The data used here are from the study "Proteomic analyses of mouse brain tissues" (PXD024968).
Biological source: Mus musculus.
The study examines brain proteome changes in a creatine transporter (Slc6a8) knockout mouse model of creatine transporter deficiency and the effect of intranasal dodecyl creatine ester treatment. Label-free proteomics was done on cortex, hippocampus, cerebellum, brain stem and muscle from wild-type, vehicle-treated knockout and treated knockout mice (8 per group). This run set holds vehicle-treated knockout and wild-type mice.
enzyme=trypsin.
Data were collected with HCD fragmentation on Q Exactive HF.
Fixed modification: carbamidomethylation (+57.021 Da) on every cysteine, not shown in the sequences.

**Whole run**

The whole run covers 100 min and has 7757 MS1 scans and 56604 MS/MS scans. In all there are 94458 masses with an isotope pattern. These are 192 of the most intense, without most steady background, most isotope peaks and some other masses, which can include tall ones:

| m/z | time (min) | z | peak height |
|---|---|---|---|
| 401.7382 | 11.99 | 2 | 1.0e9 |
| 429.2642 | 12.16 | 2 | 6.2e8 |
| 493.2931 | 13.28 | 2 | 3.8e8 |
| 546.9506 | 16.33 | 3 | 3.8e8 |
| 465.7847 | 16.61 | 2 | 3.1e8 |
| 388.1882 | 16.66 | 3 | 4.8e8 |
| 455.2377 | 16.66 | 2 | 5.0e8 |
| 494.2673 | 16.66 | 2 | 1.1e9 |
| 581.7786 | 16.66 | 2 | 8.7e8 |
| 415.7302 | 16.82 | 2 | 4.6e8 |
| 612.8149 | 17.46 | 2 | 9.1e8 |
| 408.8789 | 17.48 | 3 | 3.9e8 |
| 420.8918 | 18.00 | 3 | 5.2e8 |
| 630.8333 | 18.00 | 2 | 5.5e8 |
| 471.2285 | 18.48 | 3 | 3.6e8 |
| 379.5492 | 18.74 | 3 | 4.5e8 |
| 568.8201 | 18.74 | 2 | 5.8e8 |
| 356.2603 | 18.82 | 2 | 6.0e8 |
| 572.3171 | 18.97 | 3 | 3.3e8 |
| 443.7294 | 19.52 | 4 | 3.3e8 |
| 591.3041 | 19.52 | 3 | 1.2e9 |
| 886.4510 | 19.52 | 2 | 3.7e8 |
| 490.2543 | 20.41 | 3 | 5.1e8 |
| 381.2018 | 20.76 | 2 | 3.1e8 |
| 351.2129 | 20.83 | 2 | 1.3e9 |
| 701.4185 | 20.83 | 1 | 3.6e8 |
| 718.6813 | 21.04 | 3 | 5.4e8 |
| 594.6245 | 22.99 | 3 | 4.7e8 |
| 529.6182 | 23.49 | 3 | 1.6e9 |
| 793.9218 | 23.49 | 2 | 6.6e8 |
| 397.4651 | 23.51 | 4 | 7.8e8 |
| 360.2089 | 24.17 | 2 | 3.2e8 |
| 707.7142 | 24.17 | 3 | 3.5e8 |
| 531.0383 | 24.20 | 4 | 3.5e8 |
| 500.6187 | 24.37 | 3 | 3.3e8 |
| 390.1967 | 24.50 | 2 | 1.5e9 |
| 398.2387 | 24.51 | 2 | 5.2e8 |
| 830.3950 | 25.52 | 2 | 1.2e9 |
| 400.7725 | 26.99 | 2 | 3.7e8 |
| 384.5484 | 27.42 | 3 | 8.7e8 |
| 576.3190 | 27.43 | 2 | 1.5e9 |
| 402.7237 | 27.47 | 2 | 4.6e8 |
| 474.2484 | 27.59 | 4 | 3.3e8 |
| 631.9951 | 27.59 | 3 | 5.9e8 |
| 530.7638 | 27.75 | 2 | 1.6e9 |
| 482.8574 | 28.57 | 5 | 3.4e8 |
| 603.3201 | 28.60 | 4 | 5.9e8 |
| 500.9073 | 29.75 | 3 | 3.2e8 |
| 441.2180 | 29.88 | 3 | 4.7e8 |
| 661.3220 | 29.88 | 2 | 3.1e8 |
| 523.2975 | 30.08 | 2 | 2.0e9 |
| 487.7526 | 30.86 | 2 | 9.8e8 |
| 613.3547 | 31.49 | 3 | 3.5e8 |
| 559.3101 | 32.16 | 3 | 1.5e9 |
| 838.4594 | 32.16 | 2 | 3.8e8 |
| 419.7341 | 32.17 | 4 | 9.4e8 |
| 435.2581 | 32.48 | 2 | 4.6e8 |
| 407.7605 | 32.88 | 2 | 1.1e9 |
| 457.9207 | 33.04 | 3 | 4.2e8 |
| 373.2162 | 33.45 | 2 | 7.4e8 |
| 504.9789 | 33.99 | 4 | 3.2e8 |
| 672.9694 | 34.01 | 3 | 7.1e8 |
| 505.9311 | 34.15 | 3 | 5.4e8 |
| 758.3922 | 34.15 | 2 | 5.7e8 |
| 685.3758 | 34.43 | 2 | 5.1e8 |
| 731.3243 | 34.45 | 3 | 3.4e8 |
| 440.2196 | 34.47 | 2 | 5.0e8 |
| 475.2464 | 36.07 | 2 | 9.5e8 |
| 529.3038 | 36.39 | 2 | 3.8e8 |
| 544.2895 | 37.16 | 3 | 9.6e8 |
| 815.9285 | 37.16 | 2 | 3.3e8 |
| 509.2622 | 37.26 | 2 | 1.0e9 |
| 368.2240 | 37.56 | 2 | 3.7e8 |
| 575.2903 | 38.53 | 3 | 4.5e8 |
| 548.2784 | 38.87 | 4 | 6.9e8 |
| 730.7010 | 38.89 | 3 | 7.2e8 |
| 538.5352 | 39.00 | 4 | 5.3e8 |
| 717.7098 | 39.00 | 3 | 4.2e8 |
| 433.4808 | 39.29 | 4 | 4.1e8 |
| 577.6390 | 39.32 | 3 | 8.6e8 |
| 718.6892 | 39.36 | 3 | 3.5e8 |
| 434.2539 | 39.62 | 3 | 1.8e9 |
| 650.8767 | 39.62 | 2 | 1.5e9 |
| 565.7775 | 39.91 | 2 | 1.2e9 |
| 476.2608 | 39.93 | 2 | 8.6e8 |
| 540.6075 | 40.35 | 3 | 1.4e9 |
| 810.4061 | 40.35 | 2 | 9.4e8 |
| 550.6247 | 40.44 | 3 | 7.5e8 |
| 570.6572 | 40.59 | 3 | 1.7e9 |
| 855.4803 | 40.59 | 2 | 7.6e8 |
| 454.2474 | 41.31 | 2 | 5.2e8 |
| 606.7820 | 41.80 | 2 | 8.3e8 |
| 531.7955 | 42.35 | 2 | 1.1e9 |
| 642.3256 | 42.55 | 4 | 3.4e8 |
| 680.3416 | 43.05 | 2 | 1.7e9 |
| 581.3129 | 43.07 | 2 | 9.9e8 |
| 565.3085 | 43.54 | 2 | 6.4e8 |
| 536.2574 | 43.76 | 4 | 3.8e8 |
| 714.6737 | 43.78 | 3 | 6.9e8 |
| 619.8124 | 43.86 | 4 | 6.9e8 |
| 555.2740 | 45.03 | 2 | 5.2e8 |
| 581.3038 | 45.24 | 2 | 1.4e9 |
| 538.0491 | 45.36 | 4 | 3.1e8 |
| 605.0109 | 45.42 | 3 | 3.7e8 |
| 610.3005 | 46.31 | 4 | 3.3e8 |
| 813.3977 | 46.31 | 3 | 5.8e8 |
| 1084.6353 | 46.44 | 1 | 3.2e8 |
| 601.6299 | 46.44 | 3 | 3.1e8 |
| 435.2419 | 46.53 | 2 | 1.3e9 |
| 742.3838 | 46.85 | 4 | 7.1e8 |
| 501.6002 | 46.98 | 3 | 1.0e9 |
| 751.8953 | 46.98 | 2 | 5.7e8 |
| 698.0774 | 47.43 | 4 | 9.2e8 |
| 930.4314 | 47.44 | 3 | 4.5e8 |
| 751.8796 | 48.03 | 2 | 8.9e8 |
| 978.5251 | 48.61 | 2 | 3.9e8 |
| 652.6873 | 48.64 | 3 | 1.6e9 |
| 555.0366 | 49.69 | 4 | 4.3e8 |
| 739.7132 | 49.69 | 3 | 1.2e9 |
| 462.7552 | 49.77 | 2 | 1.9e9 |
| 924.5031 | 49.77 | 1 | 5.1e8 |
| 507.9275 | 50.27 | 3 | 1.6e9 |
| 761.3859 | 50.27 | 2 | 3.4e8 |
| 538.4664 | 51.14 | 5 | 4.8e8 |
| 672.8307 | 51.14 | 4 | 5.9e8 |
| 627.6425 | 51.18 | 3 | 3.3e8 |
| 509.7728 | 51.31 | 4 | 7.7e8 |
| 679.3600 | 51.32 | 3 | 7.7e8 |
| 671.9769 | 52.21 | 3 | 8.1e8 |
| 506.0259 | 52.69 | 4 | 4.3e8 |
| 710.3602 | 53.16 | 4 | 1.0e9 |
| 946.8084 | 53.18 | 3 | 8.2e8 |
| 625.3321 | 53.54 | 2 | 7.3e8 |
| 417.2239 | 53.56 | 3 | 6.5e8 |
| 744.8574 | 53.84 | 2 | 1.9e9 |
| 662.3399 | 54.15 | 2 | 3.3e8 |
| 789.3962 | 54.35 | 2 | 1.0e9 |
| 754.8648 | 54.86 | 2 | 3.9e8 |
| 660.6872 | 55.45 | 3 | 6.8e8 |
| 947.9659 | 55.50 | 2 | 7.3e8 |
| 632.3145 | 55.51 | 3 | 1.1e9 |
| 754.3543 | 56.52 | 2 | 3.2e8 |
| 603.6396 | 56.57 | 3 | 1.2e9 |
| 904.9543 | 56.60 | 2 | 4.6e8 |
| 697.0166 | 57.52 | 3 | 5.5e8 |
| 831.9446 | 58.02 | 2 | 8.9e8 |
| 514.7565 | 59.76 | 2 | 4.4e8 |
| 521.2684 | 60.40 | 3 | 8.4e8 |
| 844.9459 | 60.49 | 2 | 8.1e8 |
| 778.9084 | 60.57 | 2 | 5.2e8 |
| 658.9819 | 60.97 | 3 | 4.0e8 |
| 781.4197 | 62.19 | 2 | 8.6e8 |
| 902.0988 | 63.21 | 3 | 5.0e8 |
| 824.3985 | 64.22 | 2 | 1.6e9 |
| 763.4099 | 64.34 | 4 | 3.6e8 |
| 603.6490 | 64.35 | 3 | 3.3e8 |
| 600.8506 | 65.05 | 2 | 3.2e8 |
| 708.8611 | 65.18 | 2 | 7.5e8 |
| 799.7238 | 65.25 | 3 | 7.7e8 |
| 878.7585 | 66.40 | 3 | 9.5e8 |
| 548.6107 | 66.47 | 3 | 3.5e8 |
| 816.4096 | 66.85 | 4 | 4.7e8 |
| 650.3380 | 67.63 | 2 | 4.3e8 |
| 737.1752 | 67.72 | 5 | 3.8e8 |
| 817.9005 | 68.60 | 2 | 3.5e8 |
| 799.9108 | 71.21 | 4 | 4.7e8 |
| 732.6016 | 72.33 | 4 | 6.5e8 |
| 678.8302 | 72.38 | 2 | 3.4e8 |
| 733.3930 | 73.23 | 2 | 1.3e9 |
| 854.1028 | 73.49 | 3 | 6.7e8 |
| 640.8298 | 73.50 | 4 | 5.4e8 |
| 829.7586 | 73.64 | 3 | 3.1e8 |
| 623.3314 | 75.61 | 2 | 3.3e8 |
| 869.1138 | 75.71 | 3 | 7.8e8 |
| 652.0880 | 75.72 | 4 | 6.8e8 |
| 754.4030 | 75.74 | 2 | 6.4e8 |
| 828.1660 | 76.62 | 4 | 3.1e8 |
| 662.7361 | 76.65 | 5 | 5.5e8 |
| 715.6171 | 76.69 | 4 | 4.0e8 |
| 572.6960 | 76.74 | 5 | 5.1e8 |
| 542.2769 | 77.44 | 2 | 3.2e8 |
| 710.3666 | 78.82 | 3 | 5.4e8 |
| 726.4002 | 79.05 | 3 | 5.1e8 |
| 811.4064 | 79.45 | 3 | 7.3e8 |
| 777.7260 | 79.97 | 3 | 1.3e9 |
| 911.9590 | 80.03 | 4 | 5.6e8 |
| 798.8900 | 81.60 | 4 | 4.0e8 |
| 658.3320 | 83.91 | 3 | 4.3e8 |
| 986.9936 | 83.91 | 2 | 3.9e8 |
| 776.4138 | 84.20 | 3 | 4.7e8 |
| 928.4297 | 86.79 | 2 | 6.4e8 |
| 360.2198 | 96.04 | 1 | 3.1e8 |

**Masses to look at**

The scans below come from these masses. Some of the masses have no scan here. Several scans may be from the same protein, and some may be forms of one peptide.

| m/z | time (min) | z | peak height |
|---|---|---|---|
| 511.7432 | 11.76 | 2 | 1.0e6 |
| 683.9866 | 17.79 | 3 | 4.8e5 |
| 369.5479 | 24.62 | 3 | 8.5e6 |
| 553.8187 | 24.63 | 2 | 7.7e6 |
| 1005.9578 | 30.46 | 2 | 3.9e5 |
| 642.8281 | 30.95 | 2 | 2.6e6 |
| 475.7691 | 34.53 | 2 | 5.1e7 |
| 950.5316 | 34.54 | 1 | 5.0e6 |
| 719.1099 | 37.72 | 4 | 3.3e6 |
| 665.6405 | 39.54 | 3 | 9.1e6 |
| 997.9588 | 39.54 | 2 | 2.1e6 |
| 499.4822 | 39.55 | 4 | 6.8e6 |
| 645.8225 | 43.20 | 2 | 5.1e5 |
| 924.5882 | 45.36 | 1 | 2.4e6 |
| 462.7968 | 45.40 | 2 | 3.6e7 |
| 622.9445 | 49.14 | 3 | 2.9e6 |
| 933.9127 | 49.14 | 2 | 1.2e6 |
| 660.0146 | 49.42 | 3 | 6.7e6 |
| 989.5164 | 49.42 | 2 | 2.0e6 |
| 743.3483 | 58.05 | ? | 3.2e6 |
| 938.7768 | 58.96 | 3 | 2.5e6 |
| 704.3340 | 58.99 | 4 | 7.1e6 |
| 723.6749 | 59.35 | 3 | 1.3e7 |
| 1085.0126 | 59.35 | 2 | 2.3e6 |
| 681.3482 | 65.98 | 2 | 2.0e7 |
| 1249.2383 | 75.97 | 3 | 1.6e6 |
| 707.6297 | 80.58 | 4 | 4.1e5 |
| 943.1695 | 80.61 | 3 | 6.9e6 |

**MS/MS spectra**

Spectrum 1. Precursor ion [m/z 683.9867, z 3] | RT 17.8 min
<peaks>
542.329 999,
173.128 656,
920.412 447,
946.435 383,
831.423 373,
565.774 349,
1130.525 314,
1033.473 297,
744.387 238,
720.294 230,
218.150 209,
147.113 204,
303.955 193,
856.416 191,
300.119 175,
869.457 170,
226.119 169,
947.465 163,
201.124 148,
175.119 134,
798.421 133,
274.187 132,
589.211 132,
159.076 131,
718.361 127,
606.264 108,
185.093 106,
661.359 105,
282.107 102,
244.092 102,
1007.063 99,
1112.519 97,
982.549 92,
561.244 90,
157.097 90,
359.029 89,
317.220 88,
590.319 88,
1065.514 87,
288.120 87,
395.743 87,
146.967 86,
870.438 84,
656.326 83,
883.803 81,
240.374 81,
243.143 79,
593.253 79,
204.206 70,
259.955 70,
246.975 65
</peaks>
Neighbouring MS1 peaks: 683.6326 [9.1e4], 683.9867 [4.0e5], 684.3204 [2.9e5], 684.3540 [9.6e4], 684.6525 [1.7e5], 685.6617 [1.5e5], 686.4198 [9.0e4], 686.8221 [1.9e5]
Assignment: SLNKM[+15.9949]GASDPSDSSDPQVAK [near certain, 99%]
Identified fragments: 542.33 y5, 173.13 a2, 920.41 b9, 946.44 y9, 831.42 y8, 565.77 y11++, 1130.53 y11, 1033.47 y10, 744.39 y7, 218.15 y2, 147.11 y1, 856.42 b9-CH4SO, 300.12 internal SDP, 226.12 internal PQ, 201.12 b2, 589.21 internal PSDSSD, 159.08 internal AS, 718.36 b7, 185.09 internal PS, 282.11 internal SDP-H2O, 1112.52 y11-H2O, 157.10 internal PS-CO, 317.22 y3, 243.14 internal NK
Another precursor seems to contribute: AKNALAHALQSSR [z=2] - 175.12 y1, 661.36 y6, 798.42 y7, 869.46 y8, 982.55 y9

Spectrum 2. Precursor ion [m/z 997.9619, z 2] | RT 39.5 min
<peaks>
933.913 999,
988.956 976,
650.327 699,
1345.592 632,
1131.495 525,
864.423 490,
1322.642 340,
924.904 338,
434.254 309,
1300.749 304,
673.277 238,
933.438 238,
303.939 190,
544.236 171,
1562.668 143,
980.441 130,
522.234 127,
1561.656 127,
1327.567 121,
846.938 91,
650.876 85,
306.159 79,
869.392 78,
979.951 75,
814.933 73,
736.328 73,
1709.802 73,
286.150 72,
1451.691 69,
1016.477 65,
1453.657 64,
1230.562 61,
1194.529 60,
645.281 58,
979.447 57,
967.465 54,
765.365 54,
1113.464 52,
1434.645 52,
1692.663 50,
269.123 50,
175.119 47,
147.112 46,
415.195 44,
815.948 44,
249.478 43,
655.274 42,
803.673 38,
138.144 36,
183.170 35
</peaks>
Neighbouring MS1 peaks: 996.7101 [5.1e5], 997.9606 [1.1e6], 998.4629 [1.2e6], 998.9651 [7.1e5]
Assignment: EREEEPVFDVDSEMRK [near certain, 99%]
Identified fragments: 988.96 parent-H2O++, 650.33 y5, 1345.59 b11, 1131.50 b9, 864.42 y7, 1322.64 y11, 924.90 b15++, 434.25 y3, 673.28 b5, 933.44 y15++, 544.24 b4, 1562.67 b13 isotope, 1561.66 b13, 1327.57 b11-H2O, 869.39 b7, 286.15 b2, 1451.69 y12, 1016.48 b8, 1230.56 b10, 645.28 a5, 979.45 y8, 765.37 y6, 1434.65 y12-NH3, 269.12 b2-NH3, 147.11 y1, 415.20 b3, 655.27 b5-H2O

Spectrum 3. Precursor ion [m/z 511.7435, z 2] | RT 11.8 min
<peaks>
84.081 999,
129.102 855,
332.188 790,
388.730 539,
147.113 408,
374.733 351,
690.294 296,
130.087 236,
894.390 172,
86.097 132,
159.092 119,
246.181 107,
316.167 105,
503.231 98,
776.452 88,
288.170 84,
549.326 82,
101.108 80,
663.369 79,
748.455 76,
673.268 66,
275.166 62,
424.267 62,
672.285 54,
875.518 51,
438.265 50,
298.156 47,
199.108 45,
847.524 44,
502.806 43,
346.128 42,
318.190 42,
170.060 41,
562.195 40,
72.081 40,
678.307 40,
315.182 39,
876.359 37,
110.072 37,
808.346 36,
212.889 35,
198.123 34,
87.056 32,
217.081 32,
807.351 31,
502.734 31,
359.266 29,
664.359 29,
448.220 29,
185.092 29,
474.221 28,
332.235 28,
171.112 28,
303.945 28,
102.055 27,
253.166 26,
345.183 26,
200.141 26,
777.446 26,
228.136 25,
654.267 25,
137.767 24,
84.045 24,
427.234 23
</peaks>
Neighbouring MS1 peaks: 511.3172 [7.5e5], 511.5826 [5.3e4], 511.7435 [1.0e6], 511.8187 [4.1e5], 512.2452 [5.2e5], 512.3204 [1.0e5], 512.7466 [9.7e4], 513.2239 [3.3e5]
Assignment: KSEETDWK [near certain, 99%]
Identified fragments: 84.08 immonium K-NH3, 129.10 y1-H2O, 147.11 y1, 690.29 b6, 130.09 y1-NH3, 894.39 y7, 159.09 immonium W, 316.17 y2-NH3, 503.23 parent-NH3++, 101.11 a1, 673.27 b6-NH3, 672.29 b6-H2O, 199.11 b2-NH3, 346.13 internal SEE, 678.31 y5, 315.18 y2-H2O, 876.36 b7, 198.12 b2-H2O, 807.35 y6, 502.73 parent-H2O++, 448.22 y3, 474.22 b4, 102.06 immonium E, 345.18 b3, 84.05 immonium E-H2O
Another precursor seems to contribute: LRAAHNLVK [z=2] - 246.18 y2, 359.27 y3, 549.33 b5, 663.37 b6, 776.45 b7, 875.52 b8

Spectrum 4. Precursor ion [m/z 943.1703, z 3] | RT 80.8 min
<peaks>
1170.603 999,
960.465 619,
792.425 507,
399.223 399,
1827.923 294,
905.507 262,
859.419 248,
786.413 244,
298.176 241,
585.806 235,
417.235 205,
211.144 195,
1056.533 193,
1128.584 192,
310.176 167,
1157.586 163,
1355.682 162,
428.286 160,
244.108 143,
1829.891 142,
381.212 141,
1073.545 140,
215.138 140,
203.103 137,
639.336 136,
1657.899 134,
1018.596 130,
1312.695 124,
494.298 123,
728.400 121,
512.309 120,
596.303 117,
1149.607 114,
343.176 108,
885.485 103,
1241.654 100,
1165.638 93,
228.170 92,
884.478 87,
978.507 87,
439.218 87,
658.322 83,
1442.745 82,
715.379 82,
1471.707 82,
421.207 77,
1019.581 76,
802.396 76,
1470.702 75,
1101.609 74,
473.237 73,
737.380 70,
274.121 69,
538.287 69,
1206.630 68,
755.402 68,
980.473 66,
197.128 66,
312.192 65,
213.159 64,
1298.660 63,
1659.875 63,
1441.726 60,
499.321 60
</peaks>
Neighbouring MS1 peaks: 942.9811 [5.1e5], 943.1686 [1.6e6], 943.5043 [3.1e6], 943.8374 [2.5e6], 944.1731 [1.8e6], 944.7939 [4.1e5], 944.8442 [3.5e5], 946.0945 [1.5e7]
Assignment: TTITIGWVKPLFDGGAPITGYTVEYK [near certain, 99%]
Identified fragments: 1170.60 y10, 960.47 y8, 399.22 b4-H2O, 1827.92 y17, 859.42 y7, 298.18 b3-H2O, 585.81 y10++, 417.24 b4, 211.14 internal PL, 1056.53 y9-NH3, 310.18 y2, 1355.68 y13, 244.11 internal GW, 1073.55 y9, 215.14 internal TI, 203.10 b2, 639.34 y5, 1657.90 b16, 728.40 b13-NH3++, 512.31 b5-H2O, 343.18 internal GWV, 228.17 internal VK, 978.51 y18++, 439.22 y3, 1471.71 y14 isotope, 421.21 y3-H2O, 802.40 y6, 1470.70 y14, 473.24 internal PLFD, 538.29 y4, 755.40 b7-H2O, 197.13 internal TI-H2O, 312.19 internal PIT, 1298.66 y12

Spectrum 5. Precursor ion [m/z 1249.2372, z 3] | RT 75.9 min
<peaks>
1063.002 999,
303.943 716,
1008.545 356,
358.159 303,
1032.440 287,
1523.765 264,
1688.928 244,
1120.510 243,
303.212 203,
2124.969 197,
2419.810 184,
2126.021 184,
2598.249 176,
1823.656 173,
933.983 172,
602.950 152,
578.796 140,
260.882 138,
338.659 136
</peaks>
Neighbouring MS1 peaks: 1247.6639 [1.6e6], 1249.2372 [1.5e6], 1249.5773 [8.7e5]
Assignment: IDEVSCDNVSISWNPPEYDGGCQISNYIVEKR via the M+2 peak [long shot, 30%]; IDEVSCDNVSISWN[+0.9840]PPEYDGGCQISNYIVEKR via the M+1 peak [long shot, 30%]; something else [toss-up, 40%]
The 1 Da shift has two readings: isotope or deamidation.
Identified fragments for the first candidate: 1063.00 y18++, 1008.55 y8, 358.16 b3, 1032.44 b9, 1523.77 y13, 303.21 y2, 2124.97 y18

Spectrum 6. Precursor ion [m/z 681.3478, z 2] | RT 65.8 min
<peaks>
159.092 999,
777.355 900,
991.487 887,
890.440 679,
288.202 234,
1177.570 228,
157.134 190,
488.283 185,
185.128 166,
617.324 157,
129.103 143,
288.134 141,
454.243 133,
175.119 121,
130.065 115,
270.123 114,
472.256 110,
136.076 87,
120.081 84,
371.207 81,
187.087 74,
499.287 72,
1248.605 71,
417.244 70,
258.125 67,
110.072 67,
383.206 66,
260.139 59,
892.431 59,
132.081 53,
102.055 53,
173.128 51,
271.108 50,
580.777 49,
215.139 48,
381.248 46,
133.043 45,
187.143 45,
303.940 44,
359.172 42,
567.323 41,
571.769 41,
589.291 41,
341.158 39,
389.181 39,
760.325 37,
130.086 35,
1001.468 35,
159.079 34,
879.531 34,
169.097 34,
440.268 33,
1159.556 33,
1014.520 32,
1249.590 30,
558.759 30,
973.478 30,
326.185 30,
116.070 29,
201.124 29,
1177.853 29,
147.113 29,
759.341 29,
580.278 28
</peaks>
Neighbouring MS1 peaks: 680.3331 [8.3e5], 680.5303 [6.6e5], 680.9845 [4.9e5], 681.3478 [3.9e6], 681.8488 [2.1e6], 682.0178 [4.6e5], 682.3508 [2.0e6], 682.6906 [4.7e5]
Assignment: LAWTICEAELR [near certain, 99%]
Identified fragments: 159.09 immonium W, 777.36 y6, 991.49 y8, 890.44 y7, 288.20 y2, 1177.57 y9, 157.13 a2, 488.28 y4, 185.13 b2, 617.32 y5, 288.13 internal WT, 454.24 b4-H2O, 175.12 y1, 270.12 internal WT-H2O, 472.26 b4, 371.21 b3, 1248.61 y10, 417.24 y3, 258.13 internal AW, 260.14 internal WT-CO, 102.06 immonium E, 580.78 y9-NH3++, 215.14 internal TI, 133.04 immonium C(cam), 187.14 internal TI-CO, 359.17 internal AWT, 567.32 b5-H2O, 589.29 y9++, 341.16 internal AWT-H2O, 389.18 y6++, 760.33 y6-NH3, 1159.56 y9-H2O, 973.48 y8-H2O, 759.34 y6-H2O, 580.28 y9-H2O++

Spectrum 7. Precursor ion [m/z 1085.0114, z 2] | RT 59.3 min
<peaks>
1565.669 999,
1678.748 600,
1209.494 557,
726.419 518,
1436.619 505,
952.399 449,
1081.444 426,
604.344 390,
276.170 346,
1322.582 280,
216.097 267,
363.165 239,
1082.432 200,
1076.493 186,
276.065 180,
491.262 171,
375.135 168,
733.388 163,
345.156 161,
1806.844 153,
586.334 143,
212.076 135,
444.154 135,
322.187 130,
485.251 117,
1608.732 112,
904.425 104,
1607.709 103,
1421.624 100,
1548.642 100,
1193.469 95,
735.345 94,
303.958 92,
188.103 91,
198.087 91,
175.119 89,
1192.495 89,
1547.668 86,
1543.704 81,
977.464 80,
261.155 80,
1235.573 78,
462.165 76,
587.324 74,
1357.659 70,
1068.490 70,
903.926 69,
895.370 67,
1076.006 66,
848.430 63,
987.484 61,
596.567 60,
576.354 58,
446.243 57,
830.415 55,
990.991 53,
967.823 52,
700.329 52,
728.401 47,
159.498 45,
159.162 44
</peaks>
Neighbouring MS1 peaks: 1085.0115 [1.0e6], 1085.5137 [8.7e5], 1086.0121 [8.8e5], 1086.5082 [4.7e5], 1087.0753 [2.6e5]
Assignment: NTFKIENLQEGCSYYFR [near certain, 99%]
Identified fragments: 1565.67 y12, 1678.75 y13, 1209.49 y9, 1436.62 y11, 952.40 y7, 1081.44 y8, 604.34 b5, 276.17 internal FK, 1322.58 y10, 216.10 b2, 363.17 b3, 1076.49 parent-NH3++, 491.26 b4, 733.39 b6, 345.16 b3-H2O, 1806.84 y14, 586.33 b5-H2O, 322.19 y2, 485.25 y3, 904.43 y14++ isotope, 1548.64 y12-NH3, 735.35 y5, 188.10 a2, 198.09 b2-H2O, 175.12 y1, 1547.67 y12-H2O, 977.46 y15++, 587.32 b5-NH3, 903.93 y14++, 895.37 y6, 1076.01 parent-H2O++, 576.35 a5

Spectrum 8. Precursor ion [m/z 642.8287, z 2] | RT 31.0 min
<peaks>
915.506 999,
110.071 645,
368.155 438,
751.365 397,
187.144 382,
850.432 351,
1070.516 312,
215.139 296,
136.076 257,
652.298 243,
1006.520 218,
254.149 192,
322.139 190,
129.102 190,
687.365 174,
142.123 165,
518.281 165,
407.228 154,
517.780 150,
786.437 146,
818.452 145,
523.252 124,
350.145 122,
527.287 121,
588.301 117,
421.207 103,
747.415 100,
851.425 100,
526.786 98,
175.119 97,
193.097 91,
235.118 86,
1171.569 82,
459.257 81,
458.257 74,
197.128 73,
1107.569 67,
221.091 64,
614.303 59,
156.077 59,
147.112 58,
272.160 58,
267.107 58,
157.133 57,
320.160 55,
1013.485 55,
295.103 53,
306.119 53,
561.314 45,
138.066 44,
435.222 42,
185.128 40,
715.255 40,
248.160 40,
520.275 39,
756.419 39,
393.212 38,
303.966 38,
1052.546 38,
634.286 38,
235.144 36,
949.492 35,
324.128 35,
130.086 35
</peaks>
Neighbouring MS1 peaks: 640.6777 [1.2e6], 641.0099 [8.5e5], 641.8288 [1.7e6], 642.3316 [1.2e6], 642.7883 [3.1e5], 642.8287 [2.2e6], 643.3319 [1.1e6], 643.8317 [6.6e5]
Assignment: ITGYVVEM[+15.9949]QTK [near certain, 99%]
Identified fragments: 751.37 y6, 187.14 a2, 850.43 y7, 1070.52 y9, 215.14 b2, 136.08 immonium Y, 652.30 y5, 1006.52 y9-CH4SO, 254.15 b3-H2O, 322.14 internal TGY, 129.10 y1-H2O, 687.37 y6-CH4SO, 407.23 a4, 786.44 y7-CH4SO, 523.25 y4, 588.30 y5-CH4SO, 421.21 internal TGYV, 1171.57 y10, 459.26 y4-CH4SO, 197.13 b2-H2O, 1107.57 y10-CH4SO, 147.11 y1, 272.16 b3, 320.16 internal GYV, 1013.49 y8, 435.22 b4, 248.16 y2, 634.29 y5-H2O, 949.49 y8-CH4SO, 130.09 y1-NH3
Another precursor seems to contribute: TEHPASVVTWR [z=2] - 175.12 y1, 368.16 b3, 561.31 y4, 747.42 y6, 818.45 y7, 915.51 y8

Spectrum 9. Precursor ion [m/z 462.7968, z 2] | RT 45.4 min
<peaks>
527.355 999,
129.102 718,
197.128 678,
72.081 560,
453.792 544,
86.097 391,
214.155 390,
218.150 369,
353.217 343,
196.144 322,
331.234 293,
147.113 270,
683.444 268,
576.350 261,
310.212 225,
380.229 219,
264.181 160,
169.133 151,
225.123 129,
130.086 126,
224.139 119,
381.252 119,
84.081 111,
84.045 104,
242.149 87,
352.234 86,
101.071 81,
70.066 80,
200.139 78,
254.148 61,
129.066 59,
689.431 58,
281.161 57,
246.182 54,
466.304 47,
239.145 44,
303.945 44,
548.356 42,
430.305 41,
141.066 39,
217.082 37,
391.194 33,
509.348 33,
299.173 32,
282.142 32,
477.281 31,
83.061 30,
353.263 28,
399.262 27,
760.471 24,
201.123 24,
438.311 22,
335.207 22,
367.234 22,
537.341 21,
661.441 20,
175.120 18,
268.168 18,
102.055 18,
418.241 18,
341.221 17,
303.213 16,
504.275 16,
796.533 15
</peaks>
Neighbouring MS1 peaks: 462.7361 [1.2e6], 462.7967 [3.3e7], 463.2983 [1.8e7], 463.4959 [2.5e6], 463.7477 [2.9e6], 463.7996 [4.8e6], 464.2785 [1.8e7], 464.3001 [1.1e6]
Assignment: QLGVPVIAK [near certain, 99%]
Identified fragments: 527.36 y5, 129.10 y1-H2O, 197.13 internal VP, 72.08 immonium V, 453.79 parent-H2O++, 86.10 immonium L/I, 214.16 a2, 218.15 y2, 353.22 internal GVPV, 331.23 y3, 147.11 y1, 683.44 y7, 576.35 b6-H2O, 310.21 internal PVI, 380.23 b4-H2O, 264.18 y5++, 169.13 internal VP-CO, 225.12 b2-NH3, 130.09 y1-NH3, 224.14 b2-H2O, 381.25 internal PVIA, 84.08 immonium K-NH3, 84.05 immonium Q-NH3, 242.15 b2, 101.07 a1, 70.07 immonium P, 200.14 y2-H2O, 254.15 internal GVP, 689.43 b7-H2O, 281.16 b3-H2O, 430.31 y4, 299.17 b3, 282.14 b3-NH3, 477.28 b5-H2O, 760.47 b8-H2O, 201.12 y2-NH3, 367.23 internal LGVP, 796.53 y8

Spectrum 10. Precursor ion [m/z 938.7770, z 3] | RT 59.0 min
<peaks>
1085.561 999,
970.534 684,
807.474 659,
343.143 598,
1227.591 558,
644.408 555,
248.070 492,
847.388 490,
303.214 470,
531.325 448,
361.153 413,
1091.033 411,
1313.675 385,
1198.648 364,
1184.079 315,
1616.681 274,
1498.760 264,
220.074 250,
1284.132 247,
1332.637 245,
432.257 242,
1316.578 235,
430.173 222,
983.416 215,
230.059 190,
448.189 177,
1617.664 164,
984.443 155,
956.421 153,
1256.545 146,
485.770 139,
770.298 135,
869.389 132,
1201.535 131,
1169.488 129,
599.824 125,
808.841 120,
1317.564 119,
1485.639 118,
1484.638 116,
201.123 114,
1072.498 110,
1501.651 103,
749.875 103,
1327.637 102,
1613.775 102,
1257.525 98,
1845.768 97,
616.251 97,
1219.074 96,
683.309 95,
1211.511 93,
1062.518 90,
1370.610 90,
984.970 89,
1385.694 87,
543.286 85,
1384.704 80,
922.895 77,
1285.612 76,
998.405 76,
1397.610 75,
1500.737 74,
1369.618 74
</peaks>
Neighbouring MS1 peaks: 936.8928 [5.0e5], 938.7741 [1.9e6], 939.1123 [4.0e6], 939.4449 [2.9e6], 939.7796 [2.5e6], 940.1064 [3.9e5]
Assignment: CSLSWGRPQEDGGADIDYYIVEKR [near certain, 99%]
Identified fragments: 1085.56 y8, 970.53 y7, 807.47 y6, 343.14 b3-H2O, 1227.59 y21++, 644.41 y5, 248.07 b2, 847.39 b7, 303.21 y2, 531.33 y4, 361.15 b3, 1091.03 y19++, 1313.68 y10, 1198.65 y9, 1184.08 y20++, 1616.68 b15, 1498.76 y13, 220.07 a2, 1284.13 y22++, 432.26 y3, 1316.58 b11, 430.17 b4-H2O, 230.06 b2-H2O, 448.19 b4, 1256.55 b22++, 485.77 y7++, 1201.54 b10, 599.82 y9++, 808.84 b15++, 1485.64 b14-NH3 isotope, 1484.64 b14-NH3, 201.12 internal SL, 1072.50 b9, 1501.65 b14, 749.88 y13++, 1327.64 y23++, 1613.78 y14, 616.25 b5-H2O, 1219.07 y21-NH3++, 1062.52 y18++, 543.29 y8++, 1384.70 y11, 922.90 b17++

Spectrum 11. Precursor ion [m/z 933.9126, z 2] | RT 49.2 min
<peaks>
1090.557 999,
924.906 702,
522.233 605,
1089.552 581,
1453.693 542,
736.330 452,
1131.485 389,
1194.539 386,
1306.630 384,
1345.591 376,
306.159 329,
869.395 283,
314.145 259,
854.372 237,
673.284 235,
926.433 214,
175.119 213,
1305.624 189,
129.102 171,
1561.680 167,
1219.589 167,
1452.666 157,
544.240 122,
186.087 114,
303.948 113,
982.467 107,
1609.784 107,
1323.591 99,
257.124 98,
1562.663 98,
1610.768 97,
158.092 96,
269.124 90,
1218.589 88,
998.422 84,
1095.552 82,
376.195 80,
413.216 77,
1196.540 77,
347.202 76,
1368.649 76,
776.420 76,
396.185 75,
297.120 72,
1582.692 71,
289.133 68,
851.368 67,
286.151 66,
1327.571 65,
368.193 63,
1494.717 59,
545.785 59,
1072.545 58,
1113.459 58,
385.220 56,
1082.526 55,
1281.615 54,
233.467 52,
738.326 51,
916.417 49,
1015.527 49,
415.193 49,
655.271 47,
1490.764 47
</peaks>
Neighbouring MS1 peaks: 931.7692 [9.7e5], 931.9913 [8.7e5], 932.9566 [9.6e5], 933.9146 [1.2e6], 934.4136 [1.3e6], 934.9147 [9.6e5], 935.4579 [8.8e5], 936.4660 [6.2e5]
Compared with scan 2, this peptide measures about 128.10 Da lighter. Shared peaks include that scan's b2, b3, b4, b5, b7, b9, b11 and b13. Shifted by that mass: that scan's y3 to 306.16 (y2 here), y5 to 522.23 (y4 here), y7 to 736.33 (y6 here), y8 to 851.37 (y7 here), y11 to 1194.54 (y10 here).
Assignment: EREEEPVFDVDSEMR [near certain, 99%]
Identified fragments: 924.91 parent-H2O++, 522.23 y4, 736.33 y6, 1131.49 b9, 1194.54 y10, 1345.59 b11, 306.16 y2, 869.40 b7, 673.28 b5, 175.12 y1, 1561.68 b13, 544.24 b4, 1323.59 y11, 158.09 y1-NH3, 269.12 b2-NH3, 998.42 y8, 289.13 y2-NH3, 851.37 y7, 286.15 b2, 1327.57 b11-H2O, 415.19 b3, 655.27 b5-H2O
Another precursor seems to contribute: NAAGVFSEPSESTGAITAR [z=2] - 186.09 b2, 257.12 b3, 314.15 b4, 347.20 y3, 413.22 b5, 1089.55 y11, 1218.59 y12, 1305.62 y13

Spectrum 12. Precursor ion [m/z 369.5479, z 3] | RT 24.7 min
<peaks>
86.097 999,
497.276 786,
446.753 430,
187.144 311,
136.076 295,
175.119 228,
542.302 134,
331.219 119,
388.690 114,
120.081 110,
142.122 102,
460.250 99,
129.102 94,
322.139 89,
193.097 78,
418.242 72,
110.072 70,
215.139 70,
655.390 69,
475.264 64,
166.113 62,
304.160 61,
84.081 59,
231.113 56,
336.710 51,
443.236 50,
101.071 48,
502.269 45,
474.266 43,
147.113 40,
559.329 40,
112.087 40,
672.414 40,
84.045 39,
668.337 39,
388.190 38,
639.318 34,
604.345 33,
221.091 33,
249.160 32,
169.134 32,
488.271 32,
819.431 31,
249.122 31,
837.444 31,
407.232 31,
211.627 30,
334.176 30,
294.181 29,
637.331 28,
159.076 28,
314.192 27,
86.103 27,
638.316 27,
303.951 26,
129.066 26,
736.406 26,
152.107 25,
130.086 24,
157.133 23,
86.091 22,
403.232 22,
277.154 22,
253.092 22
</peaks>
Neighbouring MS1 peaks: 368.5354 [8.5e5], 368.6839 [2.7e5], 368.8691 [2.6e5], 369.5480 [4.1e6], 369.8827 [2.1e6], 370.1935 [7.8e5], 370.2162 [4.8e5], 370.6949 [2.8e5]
Assignment: ITGYIVERR [near certain, 99%]
Identified fragments: 86.10 immonium L/I, 497.28 y8++, 446.75 y7++, 187.14 a2, 136.08 immonium Y, 175.12 y1, 542.30 y4-NH3, 331.22 y2, 322.14 internal TGY, 193.10 internal GY-CO, 418.24 y6++, 215.14 b2, 655.39 y5-NH3, 166.11 y2++, 336.71 y5++, 443.24 y3-NH3, 559.33 y4, 112.09 immonium R-NH3, 672.41 y5, 84.05 immonium E-H2O, 221.09 internal GY, 249.16 internal YI-CO, 488.27 y8-H2O++, 334.18 internal GYI, 159.08 internal TG, 314.19 y2-NH3, 277.15 internal YI

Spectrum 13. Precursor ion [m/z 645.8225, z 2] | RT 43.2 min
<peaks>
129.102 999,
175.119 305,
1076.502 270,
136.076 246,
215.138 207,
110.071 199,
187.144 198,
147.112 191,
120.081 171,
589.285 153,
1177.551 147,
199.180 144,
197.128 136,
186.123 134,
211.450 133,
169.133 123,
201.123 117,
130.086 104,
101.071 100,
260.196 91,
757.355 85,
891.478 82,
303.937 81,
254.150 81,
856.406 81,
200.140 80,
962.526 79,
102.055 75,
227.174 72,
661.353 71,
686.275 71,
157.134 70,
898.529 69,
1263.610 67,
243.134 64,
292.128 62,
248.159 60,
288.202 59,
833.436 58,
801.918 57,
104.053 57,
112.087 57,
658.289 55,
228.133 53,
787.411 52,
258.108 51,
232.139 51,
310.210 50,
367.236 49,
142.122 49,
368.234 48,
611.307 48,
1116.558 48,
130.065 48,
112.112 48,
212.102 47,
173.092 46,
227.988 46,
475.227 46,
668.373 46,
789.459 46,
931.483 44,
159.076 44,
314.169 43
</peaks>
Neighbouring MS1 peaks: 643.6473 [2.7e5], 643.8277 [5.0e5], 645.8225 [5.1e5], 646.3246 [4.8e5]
Compared with scan 8, this peptide measures about 5.99 Da heavier. Recurring here: that scan's b2, y1 and y2. Shifted by that mass: scan 8's y5 to 658.29, y6 to 757.36, y7 to 856.41, y9 to 1076.50, y10 to 1177.55.
Assignment: ITGYVVEMQTK with a sodium ion in place of a proton (+21.982 Da); the site is not settled [very likely, 90%]
Identified fragments: 129.10 y1-H2O, 1076.50 y9, 136.08 immonium Y, 215.14 b2, 187.14 a2, 147.11 y1, 589.29 y10++, 1177.55 y10, 197.13 b2-H2O, 130.09 y1-NH3, 101.07 immonium Q, 757.36 y6, 254.15 b3-H2O, 856.41 y7, 248.16 y2, 104.05 immonium M, 658.29 y5

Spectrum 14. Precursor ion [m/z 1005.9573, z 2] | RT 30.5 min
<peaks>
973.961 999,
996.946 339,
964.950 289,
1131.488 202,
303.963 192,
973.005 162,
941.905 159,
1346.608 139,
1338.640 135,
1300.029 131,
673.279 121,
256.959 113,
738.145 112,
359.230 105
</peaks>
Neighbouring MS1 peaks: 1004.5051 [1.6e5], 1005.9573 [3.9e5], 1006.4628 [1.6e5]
Compared with scan 2, this peptide measures about 15.99 Da heavier. The peaks in common include that scan's b5 and b9. Moved by the same mass: that scan's y11 to 1338.64.
Assignment: EREEEPVFDVDSEM[+15.9949]RK [toss-up, 60%]; something else [toss-up, 40%]
Identified fragments: 973.96 parent-CH4SO++, 996.95 parent-H2O++, 1131.49 b9, 1338.64 y11, 673.28 b5

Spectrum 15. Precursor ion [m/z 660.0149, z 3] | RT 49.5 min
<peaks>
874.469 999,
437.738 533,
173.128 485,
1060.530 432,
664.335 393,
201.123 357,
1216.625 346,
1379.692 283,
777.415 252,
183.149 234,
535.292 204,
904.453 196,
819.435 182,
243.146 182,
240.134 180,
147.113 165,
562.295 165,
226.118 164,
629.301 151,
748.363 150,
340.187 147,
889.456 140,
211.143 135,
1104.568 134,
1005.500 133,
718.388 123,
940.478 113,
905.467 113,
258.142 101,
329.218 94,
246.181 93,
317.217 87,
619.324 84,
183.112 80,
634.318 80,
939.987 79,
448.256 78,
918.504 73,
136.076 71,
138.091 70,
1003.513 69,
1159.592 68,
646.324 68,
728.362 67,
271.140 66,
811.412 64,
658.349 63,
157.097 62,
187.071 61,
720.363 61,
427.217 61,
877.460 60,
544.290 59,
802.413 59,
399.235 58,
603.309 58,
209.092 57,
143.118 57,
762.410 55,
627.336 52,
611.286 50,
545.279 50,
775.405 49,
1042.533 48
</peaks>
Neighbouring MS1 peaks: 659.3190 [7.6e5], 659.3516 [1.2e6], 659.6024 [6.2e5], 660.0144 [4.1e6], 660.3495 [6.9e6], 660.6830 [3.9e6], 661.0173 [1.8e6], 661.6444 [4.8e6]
Assignment: VTGVNKYGVGEPLESMAVK [near certain, 99%]
Identified fragments: 874.47 y8, 437.74 y8++, 173.13 a2, 1060.53 y10, 664.34 y6, 201.12 b2, 1216.63 y12, 1379.69 y13, 777.42 y7, 183.15 internal PL-CO, 535.29 y5, 819.44 b8, 243.15 internal NK, 240.13 b3-H2O, 147.11 y1, 340.19 internal EPL, 889.46 y17++, 211.14 internal PL, 1104.57 b11, 258.14 b3, 246.18 y2, 317.22 y3, 183.11 b2-H2O, 939.99 y18++, 448.26 y4, 918.50 b9, 136.08 immonium Y, 1003.51 y9, 1159.59 y11, 646.32 y6-H2O, 271.14 internal GVN, 811.41 y15++, 157.10 internal GV, 187.07 internal GE, 427.22 internal PLES, 802.41 b8-NH3, 399.24 internal GVNK, 762.41 b7, 1042.53 y10-H2O

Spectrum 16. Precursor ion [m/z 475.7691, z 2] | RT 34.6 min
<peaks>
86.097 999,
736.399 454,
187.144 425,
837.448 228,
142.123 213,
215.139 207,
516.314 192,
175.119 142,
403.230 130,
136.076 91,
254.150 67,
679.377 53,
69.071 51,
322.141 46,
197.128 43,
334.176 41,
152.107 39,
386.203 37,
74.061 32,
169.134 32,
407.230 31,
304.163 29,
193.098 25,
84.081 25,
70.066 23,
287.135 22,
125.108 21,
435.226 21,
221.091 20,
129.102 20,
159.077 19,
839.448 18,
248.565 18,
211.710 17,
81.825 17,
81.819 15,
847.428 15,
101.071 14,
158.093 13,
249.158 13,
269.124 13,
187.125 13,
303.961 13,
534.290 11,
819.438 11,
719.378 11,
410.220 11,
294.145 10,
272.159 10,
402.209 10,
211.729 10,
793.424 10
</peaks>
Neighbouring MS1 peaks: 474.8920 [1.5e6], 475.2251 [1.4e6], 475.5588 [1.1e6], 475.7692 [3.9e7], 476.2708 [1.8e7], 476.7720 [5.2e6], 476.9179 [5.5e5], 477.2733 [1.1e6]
Relative to scan 12, the neutral mass is about 156.10 Da lighter. The peaks in common include that scan's b2 and y1. Shifted by that mass: that scan's y4 to 403.23 (y3 here), y5 to 516.31 (y4 here).
Assignment: ITGYIVER [near certain, 99%]
Identified fragments: 86.10 immonium L/I, 736.40 y6, 187.14 a2, 837.45 y7, 215.14 b2, 516.31 y4, 175.12 y1, 403.23 y3, 136.08 immonium Y, 254.15 b3-H2O, 679.38 y5, 322.14 internal TGY, 197.13 b2-H2O, 334.18 internal GYI, 386.20 y3-NH3, 74.06 immonium T, 407.23 a4, 304.16 y2, 193.10 internal GY-CO, 287.14 y2-NH3, 435.23 b4, 221.09 internal GY, 159.08 internal TG, 158.09 y1-NH3, 819.44 y7-H2O, 719.38 y6-NH3, 410.22 y7-H2O++, 272.16 b3

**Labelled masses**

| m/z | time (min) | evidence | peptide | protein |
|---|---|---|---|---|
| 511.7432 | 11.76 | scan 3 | KSEETDWK | Ttn |
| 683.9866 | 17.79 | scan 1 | SLNKM[+15.9949]GASDPSDSSDPQVAK | Ttn |
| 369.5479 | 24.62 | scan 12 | ITGYIVERR | Ttn |
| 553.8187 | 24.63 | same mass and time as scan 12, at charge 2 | ITGYIVERR | Ttn |
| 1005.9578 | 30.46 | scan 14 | EREEEPVFDVDSEM[+15.9949]RK (uncertain) | Ttn, if the peptide is right |
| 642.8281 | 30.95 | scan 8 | ITGYVVEM[+15.9949]QTK | Ttn |
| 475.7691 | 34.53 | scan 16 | ITGYIVER | Ttn |
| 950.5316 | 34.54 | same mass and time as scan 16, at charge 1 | ITGYIVER | Ttn |
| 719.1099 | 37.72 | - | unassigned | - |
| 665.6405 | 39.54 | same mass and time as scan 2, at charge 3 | EREEEPVFDVDSEMRK | Ttn |
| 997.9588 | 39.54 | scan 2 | EREEEPVFDVDSEMRK | Ttn |
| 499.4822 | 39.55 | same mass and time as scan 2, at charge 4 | EREEEPVFDVDSEMRK | Ttn |
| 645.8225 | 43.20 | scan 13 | ITGYVVEMQTK with a sodium ion in place of a proton (+21.982 Da); the site is not settled | Ttn |
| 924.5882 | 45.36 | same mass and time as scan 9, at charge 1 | QLGVPVIAK | Ttn |
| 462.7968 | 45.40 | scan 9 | QLGVPVIAK | Ttn |
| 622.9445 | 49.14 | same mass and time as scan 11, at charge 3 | EREEEPVFDVDSEMR | Ttn |
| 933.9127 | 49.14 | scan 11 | EREEEPVFDVDSEMR | Ttn |
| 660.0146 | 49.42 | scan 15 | VTGVNKYGVGEPLESMAVK | Ttn |
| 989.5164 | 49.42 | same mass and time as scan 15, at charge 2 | VTGVNKYGVGEPLESMAVK | Ttn |
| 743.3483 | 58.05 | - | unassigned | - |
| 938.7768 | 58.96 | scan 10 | CSLSWGRPQEDGGADIDYYIVEKR | Ttn |
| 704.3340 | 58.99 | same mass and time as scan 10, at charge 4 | CSLSWGRPQEDGGADIDYYIVEKR | Ttn |
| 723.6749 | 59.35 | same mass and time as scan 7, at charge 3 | NTFKIENLQEGCSYYFR | Ttn |
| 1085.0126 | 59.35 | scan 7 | NTFKIENLQEGCSYYFR | Ttn |
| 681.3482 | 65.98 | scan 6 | LAWTICEAELR | Ttn |
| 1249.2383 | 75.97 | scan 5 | IDEVSCDNVSISWNPPEYDGGCQISNYIVEKR via the M+2 peak (only a guess) | Ttn, if the peptide is right |
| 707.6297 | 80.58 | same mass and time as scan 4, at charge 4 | TTITIGWVKPLFDGGAPITGYTVEYK | Ttn |
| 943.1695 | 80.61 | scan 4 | TTITIGWVKPLFDGGAPITGYTVEYK | Ttn |

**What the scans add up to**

- Scans 1, 2, 3, 4, 6, 7, 8, 9, 10, 11, 12, 13, 15 and 16: 13 peptides of Titin (Ttn, A2ASS6). These scans cover residues 27044-27060, 27116-27126, 27170-27178, 27505-27513, 27689-27712, 27717-27727, 27746-27764, 27887-27920 and 27948-27983 of its 35213 residues. Scans 5 and 14 may belong here too.